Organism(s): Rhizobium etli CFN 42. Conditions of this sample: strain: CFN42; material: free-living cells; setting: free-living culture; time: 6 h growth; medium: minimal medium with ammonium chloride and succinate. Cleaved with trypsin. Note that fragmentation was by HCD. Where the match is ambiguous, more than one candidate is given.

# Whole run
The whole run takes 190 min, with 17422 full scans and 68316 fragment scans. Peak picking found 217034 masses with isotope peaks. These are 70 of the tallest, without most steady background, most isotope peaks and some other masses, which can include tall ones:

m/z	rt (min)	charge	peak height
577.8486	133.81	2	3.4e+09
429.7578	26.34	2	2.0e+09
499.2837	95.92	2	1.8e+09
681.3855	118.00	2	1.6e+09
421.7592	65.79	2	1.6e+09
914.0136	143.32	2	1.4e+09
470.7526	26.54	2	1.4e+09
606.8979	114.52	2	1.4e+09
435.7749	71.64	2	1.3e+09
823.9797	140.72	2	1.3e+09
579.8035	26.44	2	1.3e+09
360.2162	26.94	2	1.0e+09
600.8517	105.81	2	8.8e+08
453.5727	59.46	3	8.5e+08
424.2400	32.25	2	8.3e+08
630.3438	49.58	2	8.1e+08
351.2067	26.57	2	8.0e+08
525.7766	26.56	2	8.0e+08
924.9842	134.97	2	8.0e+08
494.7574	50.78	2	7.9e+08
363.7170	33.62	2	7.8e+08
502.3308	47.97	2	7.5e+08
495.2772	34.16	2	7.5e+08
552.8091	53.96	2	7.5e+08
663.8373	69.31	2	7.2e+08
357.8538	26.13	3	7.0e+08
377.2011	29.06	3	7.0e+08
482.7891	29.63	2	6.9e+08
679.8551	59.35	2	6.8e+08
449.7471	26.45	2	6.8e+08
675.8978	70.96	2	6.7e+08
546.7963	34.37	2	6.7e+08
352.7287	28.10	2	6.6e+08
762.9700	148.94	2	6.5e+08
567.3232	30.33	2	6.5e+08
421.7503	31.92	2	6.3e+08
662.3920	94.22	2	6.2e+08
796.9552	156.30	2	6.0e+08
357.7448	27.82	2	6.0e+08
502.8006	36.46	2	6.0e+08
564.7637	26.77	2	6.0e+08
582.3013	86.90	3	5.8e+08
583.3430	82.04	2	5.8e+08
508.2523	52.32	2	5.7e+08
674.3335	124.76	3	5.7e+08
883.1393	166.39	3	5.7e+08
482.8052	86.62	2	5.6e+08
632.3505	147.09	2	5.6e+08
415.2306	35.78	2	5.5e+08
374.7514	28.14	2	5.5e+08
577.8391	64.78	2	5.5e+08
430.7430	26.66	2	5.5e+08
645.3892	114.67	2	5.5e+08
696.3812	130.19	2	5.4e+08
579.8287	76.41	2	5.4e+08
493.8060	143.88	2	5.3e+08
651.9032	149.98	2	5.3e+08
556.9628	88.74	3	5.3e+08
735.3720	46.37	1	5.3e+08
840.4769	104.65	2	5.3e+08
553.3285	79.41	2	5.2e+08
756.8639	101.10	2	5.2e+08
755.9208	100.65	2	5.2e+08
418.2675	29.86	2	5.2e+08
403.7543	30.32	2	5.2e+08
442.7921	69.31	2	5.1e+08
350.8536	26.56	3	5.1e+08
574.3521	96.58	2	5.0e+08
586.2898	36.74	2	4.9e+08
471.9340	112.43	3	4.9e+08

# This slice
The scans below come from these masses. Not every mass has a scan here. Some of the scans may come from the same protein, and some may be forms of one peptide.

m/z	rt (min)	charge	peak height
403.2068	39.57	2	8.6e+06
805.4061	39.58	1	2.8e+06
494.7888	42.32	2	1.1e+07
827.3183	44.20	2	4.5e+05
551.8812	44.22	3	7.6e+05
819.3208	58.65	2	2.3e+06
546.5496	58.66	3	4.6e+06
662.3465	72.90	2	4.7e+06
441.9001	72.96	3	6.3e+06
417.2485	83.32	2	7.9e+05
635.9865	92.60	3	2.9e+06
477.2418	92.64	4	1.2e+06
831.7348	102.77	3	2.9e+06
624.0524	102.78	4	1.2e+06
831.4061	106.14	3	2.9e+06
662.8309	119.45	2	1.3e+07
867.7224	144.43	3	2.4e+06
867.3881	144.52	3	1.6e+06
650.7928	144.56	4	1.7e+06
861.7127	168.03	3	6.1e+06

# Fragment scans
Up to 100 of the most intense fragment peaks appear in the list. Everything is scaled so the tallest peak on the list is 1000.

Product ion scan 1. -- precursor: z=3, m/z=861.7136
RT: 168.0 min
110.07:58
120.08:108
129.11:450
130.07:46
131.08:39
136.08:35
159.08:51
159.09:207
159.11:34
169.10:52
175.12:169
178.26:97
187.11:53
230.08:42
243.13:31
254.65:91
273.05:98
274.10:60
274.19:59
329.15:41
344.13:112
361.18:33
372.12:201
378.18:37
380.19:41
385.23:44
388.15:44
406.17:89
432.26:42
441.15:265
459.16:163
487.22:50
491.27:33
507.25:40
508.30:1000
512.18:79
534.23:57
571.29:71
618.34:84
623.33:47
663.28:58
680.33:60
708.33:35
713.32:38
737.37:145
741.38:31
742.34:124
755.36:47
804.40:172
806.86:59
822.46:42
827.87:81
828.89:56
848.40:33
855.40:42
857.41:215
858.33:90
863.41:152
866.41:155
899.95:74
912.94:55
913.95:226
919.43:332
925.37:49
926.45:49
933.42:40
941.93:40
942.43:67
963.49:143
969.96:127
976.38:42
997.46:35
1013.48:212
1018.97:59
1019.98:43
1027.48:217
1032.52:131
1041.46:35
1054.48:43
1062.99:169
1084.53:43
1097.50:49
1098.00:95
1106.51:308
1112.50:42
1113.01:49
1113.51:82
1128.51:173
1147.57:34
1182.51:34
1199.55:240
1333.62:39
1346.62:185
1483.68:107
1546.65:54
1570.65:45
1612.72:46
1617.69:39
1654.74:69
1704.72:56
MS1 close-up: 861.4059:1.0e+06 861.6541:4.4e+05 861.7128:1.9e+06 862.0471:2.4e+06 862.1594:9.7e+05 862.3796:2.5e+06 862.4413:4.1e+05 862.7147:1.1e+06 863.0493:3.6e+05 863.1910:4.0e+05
Proposed sequence: C[Pyro-carbamidomethyl]EVSADNVLEHFADFENDPHVR (moderate, 75%); something else (very low, 25%)
Protein: Phosphonate metabolism protein (phnM1, Q2KDV6), if the peptide is right
Fragment assignments:
y1	175.12
y2	274.19
y4	508.30
y4 2+	254.65
y5	623.33
y6	737.37
y7	866.41
y8	1013.48
y8 2+	507.25
y9	1128.51
y10	1199.55
y11	1346.62
y12	1483.68
y12 2+	742.34
y13	1612.72
y13 2+	806.86
y14 2+	863.41
y15 2+	912.94
y16 2+	969.96
y17 2+	1027.48
y18 2+	1062.99
y19 2+	1106.51
b2	273.05
b3	372.12
b4	459.16
b8	858.33
b14	1570.65
y4-NH3	491.27
y7-H2O	848.40
y17-NH3 2+	1018.97
y18-NH3 2+	1054.48
y19-H2O 2+	1097.50
y19-NH3 2+	1098.00
b4-H2O	441.15
b5-H2O	512.18
a3	344.13
int. SA-CO	131.08
int. SA	159.08
int. VS-CO	159.11
int. VS-H2O	169.10
int. VS	187.11
int. DN	230.08
int. LE	243.13
int. SAD	274.10
int. DNV	329.15
int. LEH	380.19
int. SADN	388.15
imm. H	110.07
imm. F	120.08

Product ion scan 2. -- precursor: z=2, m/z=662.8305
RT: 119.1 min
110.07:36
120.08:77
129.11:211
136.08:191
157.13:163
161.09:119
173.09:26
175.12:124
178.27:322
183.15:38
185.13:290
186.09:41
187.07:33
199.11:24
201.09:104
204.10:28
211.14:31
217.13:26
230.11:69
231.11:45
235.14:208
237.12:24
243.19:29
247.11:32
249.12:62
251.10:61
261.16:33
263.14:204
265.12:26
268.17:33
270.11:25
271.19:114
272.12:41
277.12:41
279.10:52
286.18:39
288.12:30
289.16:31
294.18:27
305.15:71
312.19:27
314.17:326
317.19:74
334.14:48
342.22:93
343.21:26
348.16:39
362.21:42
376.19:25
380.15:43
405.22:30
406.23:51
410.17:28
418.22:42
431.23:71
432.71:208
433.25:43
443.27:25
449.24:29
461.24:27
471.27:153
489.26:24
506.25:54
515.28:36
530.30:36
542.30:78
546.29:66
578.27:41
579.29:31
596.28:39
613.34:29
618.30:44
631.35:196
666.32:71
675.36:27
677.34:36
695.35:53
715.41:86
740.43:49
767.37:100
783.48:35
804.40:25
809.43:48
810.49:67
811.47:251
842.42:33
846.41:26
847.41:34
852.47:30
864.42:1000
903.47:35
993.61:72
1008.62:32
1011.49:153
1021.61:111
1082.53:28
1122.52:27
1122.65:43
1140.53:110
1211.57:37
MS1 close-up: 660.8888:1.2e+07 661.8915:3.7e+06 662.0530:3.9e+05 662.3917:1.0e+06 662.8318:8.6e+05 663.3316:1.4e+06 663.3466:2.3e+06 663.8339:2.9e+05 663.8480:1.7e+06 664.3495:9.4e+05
Proposed sequence: LAEFPTSFDAAR (very high, 99%)
Protein: Phosphonate metabolism protein (phnM1, Q2KDV6)
Fragment assignments:
y1	175.12
y3	317.19
y5	579.29
y6	666.32
y7	767.37
y8	864.42
y8 2+	432.71
y9	1011.49
y9 2+	506.25
y10	1140.53
y11	1211.57
b2	185.13
b3	314.17
b4	461.24
y8-H2O	846.41
y10-H2O	1122.52
a2	157.13
a3	286.18
a4	433.25
int. FDA	334.14
int. AEF	348.16
imm. F	120.08

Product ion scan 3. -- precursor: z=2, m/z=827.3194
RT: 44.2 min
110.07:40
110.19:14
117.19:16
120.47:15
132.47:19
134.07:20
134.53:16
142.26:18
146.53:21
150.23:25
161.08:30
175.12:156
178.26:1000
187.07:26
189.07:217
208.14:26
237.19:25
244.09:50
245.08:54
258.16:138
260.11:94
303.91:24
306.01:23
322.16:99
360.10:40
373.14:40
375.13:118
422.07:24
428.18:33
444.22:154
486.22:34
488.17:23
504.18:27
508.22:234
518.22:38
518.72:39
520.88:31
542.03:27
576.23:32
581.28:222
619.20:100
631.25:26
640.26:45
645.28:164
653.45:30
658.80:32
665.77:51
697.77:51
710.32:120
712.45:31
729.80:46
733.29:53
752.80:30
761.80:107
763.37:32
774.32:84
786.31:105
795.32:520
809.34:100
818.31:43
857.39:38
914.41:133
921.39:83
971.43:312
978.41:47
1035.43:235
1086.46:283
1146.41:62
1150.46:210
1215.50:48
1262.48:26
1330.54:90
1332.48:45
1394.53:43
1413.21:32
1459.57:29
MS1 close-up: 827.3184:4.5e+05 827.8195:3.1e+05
Proposed sequence: MGADEDGGFEHGEM[Oxidation]R (very high, 99%)
Protein: Phosphonate metabolism protein (phnM1, Q2KDV6)
Fragment assignments:
y1	175.12
y2	322.16
y4	508.22
y5	645.28
y6	774.32
y7	921.39
y8	978.41
y9	1035.43
y9 2+	518.22
y10	1150.46
y11 2+	640.26
y12	1394.53
y12 2+	697.77
y13 2+	733.29
y14 2+	761.80
b2	189.07
b3	260.11
b4	375.13
b5	504.18
b6	619.20
b11	1146.41
b13	1332.48
y2-CH4SO	258.16
y4-CH4SO	444.22
y5-CH4SO	581.28
y6-CH4SO	710.32
y7-CH4SO	857.39
y8-CH4SO	914.41
y9-CH4SO	971.43
y9-CH4SO 2+	486.22
y10-CH4SO	1086.46
y11-CH4SO	1215.50
y11-NH3	1262.48
y11-H2O 2+	631.25
y12-CH4SO	1330.54
y12-CH4SO 2+	665.77
y14-CH4SO 2+	729.80
y14-H2O 2+	752.80
a2	161.08
precursor-CH4SO 2+	795.32
precursor-H2O 2+	818.31
int. GAD	244.09
int. DED	360.10
int. GADE	373.14
imm. H	110.07
y9 2+ M+1	518.72

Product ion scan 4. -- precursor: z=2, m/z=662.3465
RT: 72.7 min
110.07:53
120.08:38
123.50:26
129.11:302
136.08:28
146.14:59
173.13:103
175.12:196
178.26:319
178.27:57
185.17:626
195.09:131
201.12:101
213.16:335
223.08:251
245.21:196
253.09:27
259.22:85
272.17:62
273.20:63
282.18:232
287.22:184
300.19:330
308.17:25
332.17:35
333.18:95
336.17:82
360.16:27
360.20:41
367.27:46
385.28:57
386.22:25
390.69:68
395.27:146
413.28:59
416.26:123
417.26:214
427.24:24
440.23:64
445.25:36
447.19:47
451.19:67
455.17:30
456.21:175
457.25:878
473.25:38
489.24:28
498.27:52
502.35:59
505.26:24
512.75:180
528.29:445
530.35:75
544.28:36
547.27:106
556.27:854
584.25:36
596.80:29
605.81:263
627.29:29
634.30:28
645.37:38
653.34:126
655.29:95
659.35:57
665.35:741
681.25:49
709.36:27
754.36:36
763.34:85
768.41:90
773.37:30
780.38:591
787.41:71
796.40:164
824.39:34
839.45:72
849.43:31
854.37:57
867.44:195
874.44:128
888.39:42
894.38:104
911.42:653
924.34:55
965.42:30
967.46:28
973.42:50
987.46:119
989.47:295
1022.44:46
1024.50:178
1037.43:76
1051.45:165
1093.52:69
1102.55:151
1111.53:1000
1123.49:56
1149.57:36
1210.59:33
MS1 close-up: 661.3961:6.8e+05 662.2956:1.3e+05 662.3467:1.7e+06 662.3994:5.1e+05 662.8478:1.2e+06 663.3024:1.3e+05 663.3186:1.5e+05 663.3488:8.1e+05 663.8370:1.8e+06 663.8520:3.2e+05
Proposed sequence: LVSLMDHAPGQR (very high, 99%)
Protein: Phosphonate metabolism protein (phnM1, Q2KDV6)
Fragment assignments:
y1	175.12
y3	360.20
y4	457.25
y5	528.29
y6	665.35
y6 2+	333.18
y7	780.38
y7 2+	390.69
y8	911.42
y8 2+	456.21
y9	1024.50
y9 2+	512.75
y10	1111.53
y10 2+	556.27
y11	1210.59
y11 2+	605.81
b2	213.16
b3	300.19
b4	413.28
b6	659.35
b7	796.40
b8	867.44
b11	1149.57
y4-NH3	440.23
y7-NH3	763.34
y8-NH3	894.38
y10-H2O	1093.52
y10-H2O 2+	547.27
y11-H2O 2+	596.80
b3-H2O	282.18
b4-H2O	395.27
b8-H2O	849.43
a2	185.17
a4	385.28
a7	768.41
a8	839.45
precursor-H2O 2+	653.34
int. SL-CO	173.13
int. SL	201.12
int. DH	253.09
int. SLM	332.17
int. LMD	360.16
int. SLMD	447.19
int. MDHA	455.17
imm. H	110.07

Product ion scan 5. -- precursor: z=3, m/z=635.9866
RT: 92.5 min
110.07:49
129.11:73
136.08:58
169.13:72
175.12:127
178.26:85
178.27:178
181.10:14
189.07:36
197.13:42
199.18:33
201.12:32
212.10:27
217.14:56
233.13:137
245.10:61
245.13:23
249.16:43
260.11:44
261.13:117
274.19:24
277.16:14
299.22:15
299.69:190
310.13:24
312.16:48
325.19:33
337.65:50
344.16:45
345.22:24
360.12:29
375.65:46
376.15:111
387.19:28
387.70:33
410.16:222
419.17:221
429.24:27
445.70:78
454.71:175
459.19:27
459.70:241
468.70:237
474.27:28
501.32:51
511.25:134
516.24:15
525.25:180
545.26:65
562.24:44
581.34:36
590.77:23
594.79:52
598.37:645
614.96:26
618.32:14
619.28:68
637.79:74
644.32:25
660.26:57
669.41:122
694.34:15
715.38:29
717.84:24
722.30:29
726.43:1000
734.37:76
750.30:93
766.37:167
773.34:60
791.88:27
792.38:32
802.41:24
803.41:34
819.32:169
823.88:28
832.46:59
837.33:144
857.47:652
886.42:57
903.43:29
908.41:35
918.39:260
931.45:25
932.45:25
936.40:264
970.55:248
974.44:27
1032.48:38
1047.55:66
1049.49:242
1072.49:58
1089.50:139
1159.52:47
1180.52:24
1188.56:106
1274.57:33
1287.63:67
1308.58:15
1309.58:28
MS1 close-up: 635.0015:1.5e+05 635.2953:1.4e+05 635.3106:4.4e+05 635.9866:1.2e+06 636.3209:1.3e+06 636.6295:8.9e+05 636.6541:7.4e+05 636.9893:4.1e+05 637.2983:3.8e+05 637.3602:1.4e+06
Proposed sequence: ASHEHGMSVLMGAPNIVR (very high, 99%)
Protein: Phosphonate metabolism protein (phnM1, Q2KDV6)
Fragment assignments:
y1	175.12
y2	274.19
y4	501.32
y5	598.37
y5 2+	299.69
y6	669.41
y7	726.43
y8	857.47
y8 2+	429.24
y9	970.55
b5	562.24
b6 2+	310.13
b7	750.30
b7 2+	375.65
b8	837.33
b8 2+	419.17
b9	936.40
b9 2+	468.70
b10	1049.49
b10 2+	525.25
b11	1180.52
b11 2+	590.77
b12 2+	619.28
b13	1308.58
y5-NH3	581.34
b8-H2O	819.32
b8-H2O 2+	410.16
b9-H2O	918.39
b9-H2O 2+	459.70
b10-H2O 2+	516.24
a7	722.30
a9	908.41
int. GM	189.07
int. PN	212.10
int. LM-CO	217.14
int. LM	245.13
int. MGA	260.11
int. PNI	325.19
imm. H	110.07
Probable co-eluting peptide: M[Oxidation]LDPM[Oxidation]VVGEEHYEVAR, 3+, precursor 636.30. Ions: b2 261.13, y3 345.22, b3 376.15, y4 474.27, y7 903.43, y8 1032.48, y9 1089.50, y10 1188.56, y11 1287.63

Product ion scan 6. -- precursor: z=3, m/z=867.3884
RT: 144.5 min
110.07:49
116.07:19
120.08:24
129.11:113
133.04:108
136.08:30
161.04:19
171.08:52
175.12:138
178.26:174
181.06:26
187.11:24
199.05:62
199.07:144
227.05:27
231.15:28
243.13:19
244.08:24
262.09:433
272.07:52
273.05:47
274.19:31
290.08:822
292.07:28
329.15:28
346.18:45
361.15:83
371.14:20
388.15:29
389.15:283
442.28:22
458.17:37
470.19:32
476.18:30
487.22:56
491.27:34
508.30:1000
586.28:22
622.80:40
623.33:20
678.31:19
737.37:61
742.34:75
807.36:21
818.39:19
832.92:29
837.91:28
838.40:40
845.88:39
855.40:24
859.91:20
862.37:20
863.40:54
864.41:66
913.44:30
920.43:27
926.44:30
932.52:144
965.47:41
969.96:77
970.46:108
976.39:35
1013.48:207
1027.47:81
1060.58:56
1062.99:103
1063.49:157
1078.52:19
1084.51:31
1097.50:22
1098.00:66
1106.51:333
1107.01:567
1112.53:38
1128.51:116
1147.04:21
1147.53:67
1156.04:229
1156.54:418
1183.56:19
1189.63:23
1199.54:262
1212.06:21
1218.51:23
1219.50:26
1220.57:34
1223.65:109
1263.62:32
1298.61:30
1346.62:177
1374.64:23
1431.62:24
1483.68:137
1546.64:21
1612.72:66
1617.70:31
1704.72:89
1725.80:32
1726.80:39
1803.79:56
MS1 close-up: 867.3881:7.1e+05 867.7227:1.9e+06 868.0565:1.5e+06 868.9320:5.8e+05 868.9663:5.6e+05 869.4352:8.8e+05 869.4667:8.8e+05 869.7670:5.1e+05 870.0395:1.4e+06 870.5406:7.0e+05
Proposed sequence: C[Carbamidomethyl]EVSADNVLEHFADFENDPHVR (very high, 99%)
Protein: Phosphonate metabolism protein (phnM1, Q2KDV6)
Fragment assignments:
y1	175.12
y2	274.19
y4	508.30
y5	623.33
y6	737.37
y8	1013.48
y9	1128.51
y10	1199.54
y11	1346.62
y12	1483.68
y12 2+	742.34
y13	1612.72
y14	1725.80
y14 2+	863.40
y16 2+	969.96
y17 2+	1027.47
y18 2+	1062.99
y19 2+	1106.51
y20 2+	1156.04
y21 2+	1220.57
b2	290.08
b3	389.15
b4	476.18
y4-NH3	491.27
y19-H2O 2+	1097.50
y19-NH3 2+	1098.00
y20-H2O 2+	1147.04
y20-NH3 2+	1147.53
y21-NH3 2+	1212.06
b2-H2O	272.07
b3-H2O	371.14
b4-H2O	458.17
a1	133.04
a2	262.09
a3	361.15
int. VS	187.11
int. LE	243.13
int. DNV	329.15
int. SADN	388.15
imm. H	110.07
imm. F	120.08
y16 2+ M+1	970.46
y18 2+ M+1	1063.49
y19 2+ M+1	1107.01
y20 2+ M+1	1156.54
y14 M+1	1726.80

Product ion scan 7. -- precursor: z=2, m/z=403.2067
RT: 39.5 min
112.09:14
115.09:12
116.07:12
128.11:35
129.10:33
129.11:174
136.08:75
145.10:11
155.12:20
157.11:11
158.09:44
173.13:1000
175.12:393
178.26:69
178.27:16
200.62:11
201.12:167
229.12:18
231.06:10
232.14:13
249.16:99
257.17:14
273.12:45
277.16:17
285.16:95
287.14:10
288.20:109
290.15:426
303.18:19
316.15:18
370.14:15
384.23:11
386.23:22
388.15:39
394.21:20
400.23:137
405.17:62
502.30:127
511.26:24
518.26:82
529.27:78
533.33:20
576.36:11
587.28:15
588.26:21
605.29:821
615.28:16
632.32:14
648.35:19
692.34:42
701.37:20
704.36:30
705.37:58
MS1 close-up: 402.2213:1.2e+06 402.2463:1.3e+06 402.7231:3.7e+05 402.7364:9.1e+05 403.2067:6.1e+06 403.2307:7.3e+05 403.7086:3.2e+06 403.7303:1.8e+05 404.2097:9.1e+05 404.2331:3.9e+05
Proposed sequence: TVSLDDR (very high, 99%)
Protein: Phosphonate metabolism protein (phnM1, Q2KDV6)
Fragment assignments:
y1	175.12
y2	290.15
y3	405.17
y4	518.26
y5	605.29
y6	704.36
b2	201.12
y1-H2O	157.11
y1-NH3	158.09
y2-NH3	273.12
y3-NH3	388.15
y5-H2O	587.28
y5-NH3	588.26
a2	173.13
int. LD	229.12
int. DD	231.06
int. SLD	316.15
imm. R-NH3	112.09
Probable co-eluting peptide: LYEPAGR, 2+, precursor 403.21. Ions: y2 232.14, b2 277.16, y3 303.18, y4 400.23, y5 529.27, y6 692.34

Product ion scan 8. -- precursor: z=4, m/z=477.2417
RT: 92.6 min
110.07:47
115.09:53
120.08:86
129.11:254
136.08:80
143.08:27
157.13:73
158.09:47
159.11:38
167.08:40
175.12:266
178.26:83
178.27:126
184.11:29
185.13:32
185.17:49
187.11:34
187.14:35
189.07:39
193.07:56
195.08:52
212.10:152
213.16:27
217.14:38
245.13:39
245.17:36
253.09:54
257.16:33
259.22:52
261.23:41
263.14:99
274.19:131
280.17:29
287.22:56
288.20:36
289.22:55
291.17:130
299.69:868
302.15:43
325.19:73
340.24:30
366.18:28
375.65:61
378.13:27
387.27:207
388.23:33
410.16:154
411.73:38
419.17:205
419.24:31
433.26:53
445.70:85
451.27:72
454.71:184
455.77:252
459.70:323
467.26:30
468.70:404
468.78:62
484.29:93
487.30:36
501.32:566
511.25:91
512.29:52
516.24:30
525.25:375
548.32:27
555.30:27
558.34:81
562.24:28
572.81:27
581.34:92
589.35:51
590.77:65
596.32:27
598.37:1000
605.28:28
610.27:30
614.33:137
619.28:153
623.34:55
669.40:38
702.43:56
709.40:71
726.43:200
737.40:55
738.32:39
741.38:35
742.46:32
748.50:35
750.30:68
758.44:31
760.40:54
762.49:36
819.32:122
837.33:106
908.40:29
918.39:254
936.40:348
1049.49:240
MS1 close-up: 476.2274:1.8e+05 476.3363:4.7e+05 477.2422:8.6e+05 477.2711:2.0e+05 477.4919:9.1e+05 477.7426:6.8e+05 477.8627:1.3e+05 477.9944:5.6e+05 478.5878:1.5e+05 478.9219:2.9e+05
Same neutral mass as scan 5, in a different charge state and at about the same time. Shared peaks include scan 5's b12 2+, y1, y2, y4, y5, y5 2+, y6 and y7.
Proposed sequence: ASHEHGMSVLMGAPNIVR (very high, 99%)
Protein: Phosphonate metabolism protein (phnM1, Q2KDV6)
Fragment assignments:
y1	175.12
y2	274.19
y3	387.27
y4	501.32
y5	598.37
y5 2+	299.69
y6	669.40
y7	726.43
y14 2+	741.38
b5	562.24
b7	750.30
b7 2+	375.65
b8	837.33
b8 2+	419.17
b9	936.40
b9 2+	468.70
b10	1049.49
b10 2+	525.25
b11 2+	590.77
b12 2+	619.28
y1-NH3	158.09
y2-NH3	257.16
y4-NH3	484.29
y5-NH3	581.34
y5-NH3 2+	291.17
y7-NH3	709.40
b8-H2O	819.32
b8-H2O 2+	410.16
b9-H2O	918.39
b9-H2O 2+	459.70
b10-H2O 2+	516.24
b12-H2O 2+	610.27
a9	908.40
int. SV-CO	159.11
int. PN-CO	184.11
int. VL-CO	185.17
int. SV	187.11
int. GM	189.07
int. PN	212.10
int. VL	213.16
int. LM-CO	217.14
int. LM	245.13
int. LMG	302.15
int. PNI	325.19
imm. H	110.07

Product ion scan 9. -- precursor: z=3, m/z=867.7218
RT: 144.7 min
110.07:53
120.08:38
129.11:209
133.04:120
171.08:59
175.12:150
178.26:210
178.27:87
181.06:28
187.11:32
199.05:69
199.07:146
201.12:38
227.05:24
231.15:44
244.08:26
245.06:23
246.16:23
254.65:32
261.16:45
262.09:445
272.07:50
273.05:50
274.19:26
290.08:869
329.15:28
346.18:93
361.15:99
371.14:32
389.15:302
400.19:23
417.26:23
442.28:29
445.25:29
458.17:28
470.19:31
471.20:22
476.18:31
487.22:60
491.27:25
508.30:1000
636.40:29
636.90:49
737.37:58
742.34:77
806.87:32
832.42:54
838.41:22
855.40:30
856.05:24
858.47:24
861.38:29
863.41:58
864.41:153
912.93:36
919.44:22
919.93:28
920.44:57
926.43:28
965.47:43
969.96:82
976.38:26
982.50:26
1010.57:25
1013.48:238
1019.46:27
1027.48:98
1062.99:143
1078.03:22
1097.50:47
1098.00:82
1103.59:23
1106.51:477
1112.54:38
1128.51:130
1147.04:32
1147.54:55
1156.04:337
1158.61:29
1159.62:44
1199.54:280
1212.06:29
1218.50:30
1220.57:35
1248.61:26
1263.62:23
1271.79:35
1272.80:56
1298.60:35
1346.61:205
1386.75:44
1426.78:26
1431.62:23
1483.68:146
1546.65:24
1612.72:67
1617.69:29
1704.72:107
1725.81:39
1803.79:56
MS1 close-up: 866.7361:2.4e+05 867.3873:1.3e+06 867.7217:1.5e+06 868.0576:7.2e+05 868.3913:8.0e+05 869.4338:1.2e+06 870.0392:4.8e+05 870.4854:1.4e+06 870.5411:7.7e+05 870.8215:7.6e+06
Proposed sequence: C[Carbamidomethyl]EVSADNVLEHFADFENDPHVR selected as M+1 (very high, 99%)
Protein: Phosphonate metabolism protein (phnM1, Q2KDV6)
Fragment assignments:
y1	175.12
y2	274.19
y4	508.30
y4 2+	254.65
y6	737.37
y8	1013.48
y9	1128.51
y10	1199.54
y11	1346.61
y12	1483.68
y12 2+	742.34
y13	1612.72
y13 2+	806.87
y14	1725.81
y14 2+	863.41
y15 2+	912.93
y16 2+	969.96
y17 2+	1027.48
y18 2+	1062.99
y19 2+	1106.51
y20 2+	1156.04
y21 2+	1220.57
b2	290.08
b3	389.15
b4	476.18
y4-NH3	491.27
y19-H2O 2+	1097.50
y19-NH3 2+	1098.00
y20-H2O 2+	1147.04
y20-NH3 2+	1147.54
y21-NH3 2+	1212.06
b2-H2O	272.07
b3-H2O	371.14
b4-H2O	458.17
a1	133.04
a2	262.09
a3	361.15
precursor-H2O 3+	861.38
int. VS	187.11
int. DNV	329.15
int. HFAD	471.20
imm. H	110.07
imm. F	120.08

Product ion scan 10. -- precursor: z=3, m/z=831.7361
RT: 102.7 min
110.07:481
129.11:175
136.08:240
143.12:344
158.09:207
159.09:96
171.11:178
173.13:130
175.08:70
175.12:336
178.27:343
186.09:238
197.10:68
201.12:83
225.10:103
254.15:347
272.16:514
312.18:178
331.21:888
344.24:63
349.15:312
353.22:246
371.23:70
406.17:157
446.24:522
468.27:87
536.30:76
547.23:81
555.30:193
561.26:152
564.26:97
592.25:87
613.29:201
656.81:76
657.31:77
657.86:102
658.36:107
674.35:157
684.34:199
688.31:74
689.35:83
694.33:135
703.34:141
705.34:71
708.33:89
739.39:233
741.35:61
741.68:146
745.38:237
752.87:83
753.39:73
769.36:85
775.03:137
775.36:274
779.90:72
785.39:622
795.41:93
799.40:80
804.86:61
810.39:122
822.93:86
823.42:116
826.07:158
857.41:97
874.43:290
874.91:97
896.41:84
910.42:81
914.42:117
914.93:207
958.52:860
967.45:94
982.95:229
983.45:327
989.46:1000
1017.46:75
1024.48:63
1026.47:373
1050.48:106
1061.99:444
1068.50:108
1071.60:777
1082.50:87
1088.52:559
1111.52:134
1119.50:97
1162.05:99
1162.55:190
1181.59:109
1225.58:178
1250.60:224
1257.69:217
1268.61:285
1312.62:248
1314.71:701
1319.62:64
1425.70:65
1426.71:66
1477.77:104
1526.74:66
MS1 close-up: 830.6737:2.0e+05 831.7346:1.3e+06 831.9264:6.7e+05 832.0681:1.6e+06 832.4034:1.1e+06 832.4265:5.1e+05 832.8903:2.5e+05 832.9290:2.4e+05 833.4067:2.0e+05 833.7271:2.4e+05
Proposed sequence: GITVASHDDATLSHVDEAIDN[Deamidated]GVR (very high, 99%)
Protein: Phosphonate metabolism protein (phnM1, Q2KDV6)
Fragment assignments:
y1	175.12
y3	331.21
y4	446.24
y5	561.26
y6	674.35
y7	745.38
y8	874.43
y9	989.46
y10	1088.52
y11	1225.58
y11 2+	613.29
y12	1312.62
y12 2+	656.81
y13	1425.70
y14	1526.74
y15 2+	799.40
y17 2+	914.42
y18 2+	982.95
y19 2+	1026.47
y20 2+	1061.99
y21 2+	1111.52
y21 3+	741.35
y22 2+	1162.05
y22 3+	775.03
b2	171.11
b3	272.16
b4	371.23
b9	896.41
b10	967.45
b11	1068.50
b12	1181.59
b13	1268.61
b14 2+	703.34
b15 2+	752.87
b16 2+	810.39
b17 2+	874.91
b18 2+	910.42
b20 2+	1024.48
y1-NH3	158.09
y19-H2O 2+	1017.46
b3-H2O	254.15
b4-H2O	353.22
b11-H2O	1050.48
b13-H2O	1250.60
b14-H2O 2+	694.33
a2	143.12
precursor-NH3 3+	826.07
int. TV-CO	173.13
int. SH-CO	197.10
int. TV	201.12
int. SH	225.10
imm. H	110.07
y12 2+ M+1	657.31
y21 3+ M+1	741.68
y22 3+ M+1	775.36
y17 2+ M+1	914.93
y18 2+ M+1	983.45
y22 2+ M+1	1162.55
y13 M+1	1426.71

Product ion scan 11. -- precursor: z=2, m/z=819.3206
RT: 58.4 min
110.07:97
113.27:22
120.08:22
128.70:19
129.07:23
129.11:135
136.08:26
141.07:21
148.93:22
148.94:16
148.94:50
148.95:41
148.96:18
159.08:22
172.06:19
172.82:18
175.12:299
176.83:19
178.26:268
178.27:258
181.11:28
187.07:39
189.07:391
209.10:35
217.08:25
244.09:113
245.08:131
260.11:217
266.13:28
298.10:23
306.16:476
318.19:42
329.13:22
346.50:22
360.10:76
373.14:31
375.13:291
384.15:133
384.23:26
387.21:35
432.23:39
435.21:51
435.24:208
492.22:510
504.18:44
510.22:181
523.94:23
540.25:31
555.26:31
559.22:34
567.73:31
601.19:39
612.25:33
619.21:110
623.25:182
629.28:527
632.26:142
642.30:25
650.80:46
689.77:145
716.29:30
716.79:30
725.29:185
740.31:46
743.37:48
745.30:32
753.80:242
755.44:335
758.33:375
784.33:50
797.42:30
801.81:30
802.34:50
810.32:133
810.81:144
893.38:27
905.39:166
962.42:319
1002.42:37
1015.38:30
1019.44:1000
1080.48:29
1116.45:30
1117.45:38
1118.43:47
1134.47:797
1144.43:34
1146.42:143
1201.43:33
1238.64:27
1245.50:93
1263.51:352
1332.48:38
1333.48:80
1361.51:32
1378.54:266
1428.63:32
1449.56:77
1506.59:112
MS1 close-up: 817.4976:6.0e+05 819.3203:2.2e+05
Relative to scan 3, the neutral mass is about 16.00 Da lighter. Shared peaks include scan 3's b2, b3, b4, b5, b6, b11, b13 and y1. Moved by the same mass: scan 3's y2 to 306.16, y4 to 492.22, y5 to 629.28, y6 to 758.33, y7 to 905.39.
Proposed sequence: MGADEDGGFEHGEMR (very high, 99%)
Protein: Phosphonate metabolism protein (phnM1, Q2KDV6)
Fragment assignments:
y1	175.12
y2	306.16
y3	435.21
y4	492.22
y5	629.28
y6	758.33
y7	905.39
y8	962.42
y9	1019.44
y9 2+	510.22
y10	1134.47
y10 2+	567.73
y11	1263.51
y11 2+	632.26
y12	1378.54
y12 2+	689.77
y13	1449.56
y13 2+	725.29
y14	1506.59
y14 2+	753.80
b2	189.07
b3	260.11
b4	375.13
b5	504.18
b6	619.21
b11	1146.42
b13	1332.48
y5-NH3	612.25
y6-H2O	740.31
y10-H2O	1116.45
y10-NH3	1117.45
y10-NH3 2+	559.22
y11-H2O	1245.50
y11-H2O 2+	623.25
y12-NH3	1361.51
b6-H2O	601.19
precursor-H2O 2+	810.32
precursor-NH3 2+	810.81
int. GA	129.07
int. AD-CO	159.08
int. AD	187.07
int. DE-CO	217.08
int. GAD	244.09
int. DE	245.08
int. DED	360.10
int. GADE	373.14
imm. H	110.07
imm. F	120.08

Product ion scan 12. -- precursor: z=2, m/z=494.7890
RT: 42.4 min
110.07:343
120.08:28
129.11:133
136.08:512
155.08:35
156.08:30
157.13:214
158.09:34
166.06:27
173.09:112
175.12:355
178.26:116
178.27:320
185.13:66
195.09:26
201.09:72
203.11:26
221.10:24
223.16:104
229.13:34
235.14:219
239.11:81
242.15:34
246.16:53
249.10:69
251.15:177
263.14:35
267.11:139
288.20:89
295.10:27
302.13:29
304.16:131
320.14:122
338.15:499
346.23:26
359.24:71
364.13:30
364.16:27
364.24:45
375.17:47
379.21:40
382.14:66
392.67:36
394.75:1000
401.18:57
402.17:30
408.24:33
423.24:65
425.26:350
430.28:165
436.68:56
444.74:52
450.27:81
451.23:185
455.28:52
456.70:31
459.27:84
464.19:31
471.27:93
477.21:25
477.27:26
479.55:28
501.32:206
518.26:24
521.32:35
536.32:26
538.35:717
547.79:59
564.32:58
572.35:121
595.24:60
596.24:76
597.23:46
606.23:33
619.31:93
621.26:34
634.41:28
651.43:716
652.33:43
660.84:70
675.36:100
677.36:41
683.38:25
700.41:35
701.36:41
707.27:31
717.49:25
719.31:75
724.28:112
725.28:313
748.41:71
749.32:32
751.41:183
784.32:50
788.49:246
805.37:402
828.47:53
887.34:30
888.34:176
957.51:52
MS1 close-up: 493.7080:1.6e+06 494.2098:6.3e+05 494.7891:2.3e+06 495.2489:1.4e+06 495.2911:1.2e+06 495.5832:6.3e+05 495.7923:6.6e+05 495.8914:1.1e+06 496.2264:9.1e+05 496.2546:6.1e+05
Proposed sequence: AEHLIHLR (low, 55%); AEHLLHLR (low, 40%)
The sequence fits with Ile and with Leu.
Protein: Phosphonate metabolism protein (phnM1, Q2KDV6)
Fragment assignments (top candidate):
y1	175.12
y2	288.20
y3	425.26
y4	538.35
y5	651.43
y6	788.49
y6 2+	394.75
y7 2+	459.27
b2	201.09
b3	338.15
b4	451.23
b5	564.32
y1-NH3	158.09
y3-NH3	408.24
y4-NH3	521.32
y5-NH3	634.41
y7-H2O 2+	450.27
b3-H2O	320.14
a2	173.09
a4	423.24
a5	536.32
int. HL-CO	223.16
int. EH-CO	239.11
int. EH-H2O	249.10
int. HL	251.15
int. EH	267.11
int. HLI	364.24
imm. H	110.07
Probable co-eluting peptide: VYEMC[Carbamidomethyl]ER, 2+, precursor 493.71. Ions: b2 263.14, y2 304.16, y3 464.19, y4 595.24, y5 724.28, y6 887.34

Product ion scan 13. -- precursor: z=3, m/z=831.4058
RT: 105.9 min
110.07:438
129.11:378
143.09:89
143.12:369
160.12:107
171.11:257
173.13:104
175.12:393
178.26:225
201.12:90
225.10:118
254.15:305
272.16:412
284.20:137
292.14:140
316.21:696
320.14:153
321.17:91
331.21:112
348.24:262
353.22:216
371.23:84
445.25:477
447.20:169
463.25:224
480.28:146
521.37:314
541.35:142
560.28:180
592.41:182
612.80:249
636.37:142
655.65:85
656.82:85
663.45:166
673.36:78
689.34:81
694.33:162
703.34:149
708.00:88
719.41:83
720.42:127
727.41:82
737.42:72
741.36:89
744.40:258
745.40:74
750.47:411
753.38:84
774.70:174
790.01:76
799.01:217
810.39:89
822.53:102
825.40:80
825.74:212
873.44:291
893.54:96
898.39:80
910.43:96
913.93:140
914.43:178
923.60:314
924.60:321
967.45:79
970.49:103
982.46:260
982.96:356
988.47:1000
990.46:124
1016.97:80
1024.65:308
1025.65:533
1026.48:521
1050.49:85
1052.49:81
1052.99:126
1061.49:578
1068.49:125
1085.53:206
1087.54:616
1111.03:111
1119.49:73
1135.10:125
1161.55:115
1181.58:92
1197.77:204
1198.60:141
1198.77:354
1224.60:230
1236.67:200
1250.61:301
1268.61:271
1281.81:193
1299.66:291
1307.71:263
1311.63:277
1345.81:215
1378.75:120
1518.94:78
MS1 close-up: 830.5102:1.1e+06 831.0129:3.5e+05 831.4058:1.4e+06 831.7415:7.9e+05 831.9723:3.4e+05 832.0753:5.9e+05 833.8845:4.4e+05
Relative to scan 10, the neutral mass is about 0.99 Da lighter. Recurring here: scan 10's b11, b12, b13, b14 2+, b16 2+, b18 2+, y1 and y3. Shifted by that mass: scan 10's y4 to 445.25, y5 to 560.28, y6 to 673.36, y7 to 744.40, y8 to 873.44.
Proposed sequence: GITVASHDDATLSHVDEAIDNGVR (very high, 99%)
Protein: Phosphonate metabolism protein (phnM1, Q2KDV6)
Fragment assignments:
y1	175.12
y3	331.21
y4	445.25
y5	560.28
y6	673.36
y7	744.40
y8	873.44
y9	988.47
y10	1087.54
y11	1224.60
y11 2+	612.80
y12	1311.63
y17 2+	913.93
y18 2+	982.46
y20 2+	1061.49
y21 2+	1111.03
y22 2+	1161.55
y22 3+	774.70
b2	171.11
b3	272.16
b4	371.23
b10	967.45
b11	1068.49
b12	1181.58
b13	1268.61
b14 2+	703.34
b16 2+	810.39
b18 2+	910.43
y19-H2O 2+	1016.97
y20-H2O 2+	1052.49
y20-NH3 2+	1052.99
b3-H2O	254.15
b4-H2O	353.22
b11-H2O	1050.49
b13-H2O	1250.61
b14-H2O 2+	694.33
a2	143.12
precursor-H2O 3+	825.40
precursor-NH3 3+	825.74
int. TV-CO	173.13
int. TV	201.12
int. SH	225.10
imm. H	110.07
y17 2+ M+1	914.43
y18 2+ M+1	982.96

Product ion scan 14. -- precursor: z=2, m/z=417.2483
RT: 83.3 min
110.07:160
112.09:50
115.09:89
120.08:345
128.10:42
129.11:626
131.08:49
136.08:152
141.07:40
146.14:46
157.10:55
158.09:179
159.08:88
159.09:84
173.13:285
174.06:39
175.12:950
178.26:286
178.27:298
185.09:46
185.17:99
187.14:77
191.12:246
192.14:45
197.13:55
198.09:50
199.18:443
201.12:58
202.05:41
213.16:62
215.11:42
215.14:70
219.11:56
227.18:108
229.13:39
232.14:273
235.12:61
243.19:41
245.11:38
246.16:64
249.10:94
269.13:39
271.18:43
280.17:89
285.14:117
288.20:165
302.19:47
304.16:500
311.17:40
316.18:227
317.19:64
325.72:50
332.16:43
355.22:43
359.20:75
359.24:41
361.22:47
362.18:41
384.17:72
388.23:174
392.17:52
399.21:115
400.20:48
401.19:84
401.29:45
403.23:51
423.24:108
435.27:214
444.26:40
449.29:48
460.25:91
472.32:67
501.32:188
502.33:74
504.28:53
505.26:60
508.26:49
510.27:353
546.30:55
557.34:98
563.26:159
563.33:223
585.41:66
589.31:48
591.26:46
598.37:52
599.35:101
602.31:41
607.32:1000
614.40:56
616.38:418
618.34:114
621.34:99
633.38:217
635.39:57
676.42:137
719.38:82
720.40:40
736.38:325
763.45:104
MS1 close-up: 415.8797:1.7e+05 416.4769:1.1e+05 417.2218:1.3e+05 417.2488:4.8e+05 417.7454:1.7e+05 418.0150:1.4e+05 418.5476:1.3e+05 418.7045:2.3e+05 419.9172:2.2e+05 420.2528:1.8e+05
Proposed sequence: ILPSFTR (moderate, 75%); something else (very low, 25%)
Protein: Hypothetical conserved protein (RHE_PF00524, Q2JYC3), if the peptide is right
Fragment assignments:
y1	175.12
y3	423.24
y4	510.27
y5	607.32
y5 2+	304.16
y6	720.40
b2	227.18
y1-NH3	158.09
y5-H2O	589.31
a2	199.18
int. PSF	332.16
imm. R-NH3	112.09
imm. F	120.08

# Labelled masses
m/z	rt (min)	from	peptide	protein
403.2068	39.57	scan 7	TVSLDDR	phnM1
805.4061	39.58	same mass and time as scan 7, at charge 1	TVSLDDR	phnM1
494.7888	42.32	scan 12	AEHLIHLR (I or L uncertain)	phnM1
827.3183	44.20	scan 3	MGADEDGGFEHGEM[Oxidation]R	phnM1
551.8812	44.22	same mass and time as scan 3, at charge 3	MGADEDGGFEHGEM[Oxidation]R	phnM1
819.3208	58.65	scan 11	MGADEDGGFEHGEMR	phnM1
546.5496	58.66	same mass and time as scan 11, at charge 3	MGADEDGGFEHGEMR	phnM1
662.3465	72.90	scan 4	LVSLMDHAPGQR	phnM1
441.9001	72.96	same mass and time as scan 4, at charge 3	LVSLMDHAPGQR	phnM1
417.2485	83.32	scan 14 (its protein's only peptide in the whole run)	ILPSFTR (uncertain)	Hypothetical conserved protein (Q2JYC3), if the peptide is right (rests on one peptide)
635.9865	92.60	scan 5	ASHEHGMSVLMGAPNIVR	phnM1
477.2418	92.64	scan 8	ASHEHGMSVLMGAPNIVR	phnM1
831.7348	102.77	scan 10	GITVASHDDATLSHVDEAIDN[Deamidated]GVR	phnM1
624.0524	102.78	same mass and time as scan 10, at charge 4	GITVASHDDATLSHVDEAIDN[Deamidated]GVR	phnM1
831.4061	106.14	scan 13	GITVASHDDATLSHVDEAIDNGVR	phnM1
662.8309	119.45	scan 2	LAEFPTSFDAAR	phnM1
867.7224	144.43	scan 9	C[Carbamidomethyl]EVSADNVLEHFADFENDPHVR selected as M+1	phnM1
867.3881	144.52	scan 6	C[Carbamidomethyl]EVSADNVLEHFADFENDPHVR	phnM1
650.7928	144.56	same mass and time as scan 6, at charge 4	C[Carbamidomethyl]EVSADNVLEHFADFENDPHVR	phnM1
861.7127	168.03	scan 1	C[Pyro-carbamidomethyl]EVSADNVLEHFADFENDPHVR (uncertain)	phnM1, if the peptide is right

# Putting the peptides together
- Scans 2, 3, 4, 5, 6, 7, 8, 9, 10, 11, 12 and 13: 8 peptides of Phosphonate metabolism protein (phnM1, Q2KDV6). These scans cover residues 100-114, 131-172, 225-278 and 339-345 of its 379 residues. Scan 1 may belong here too.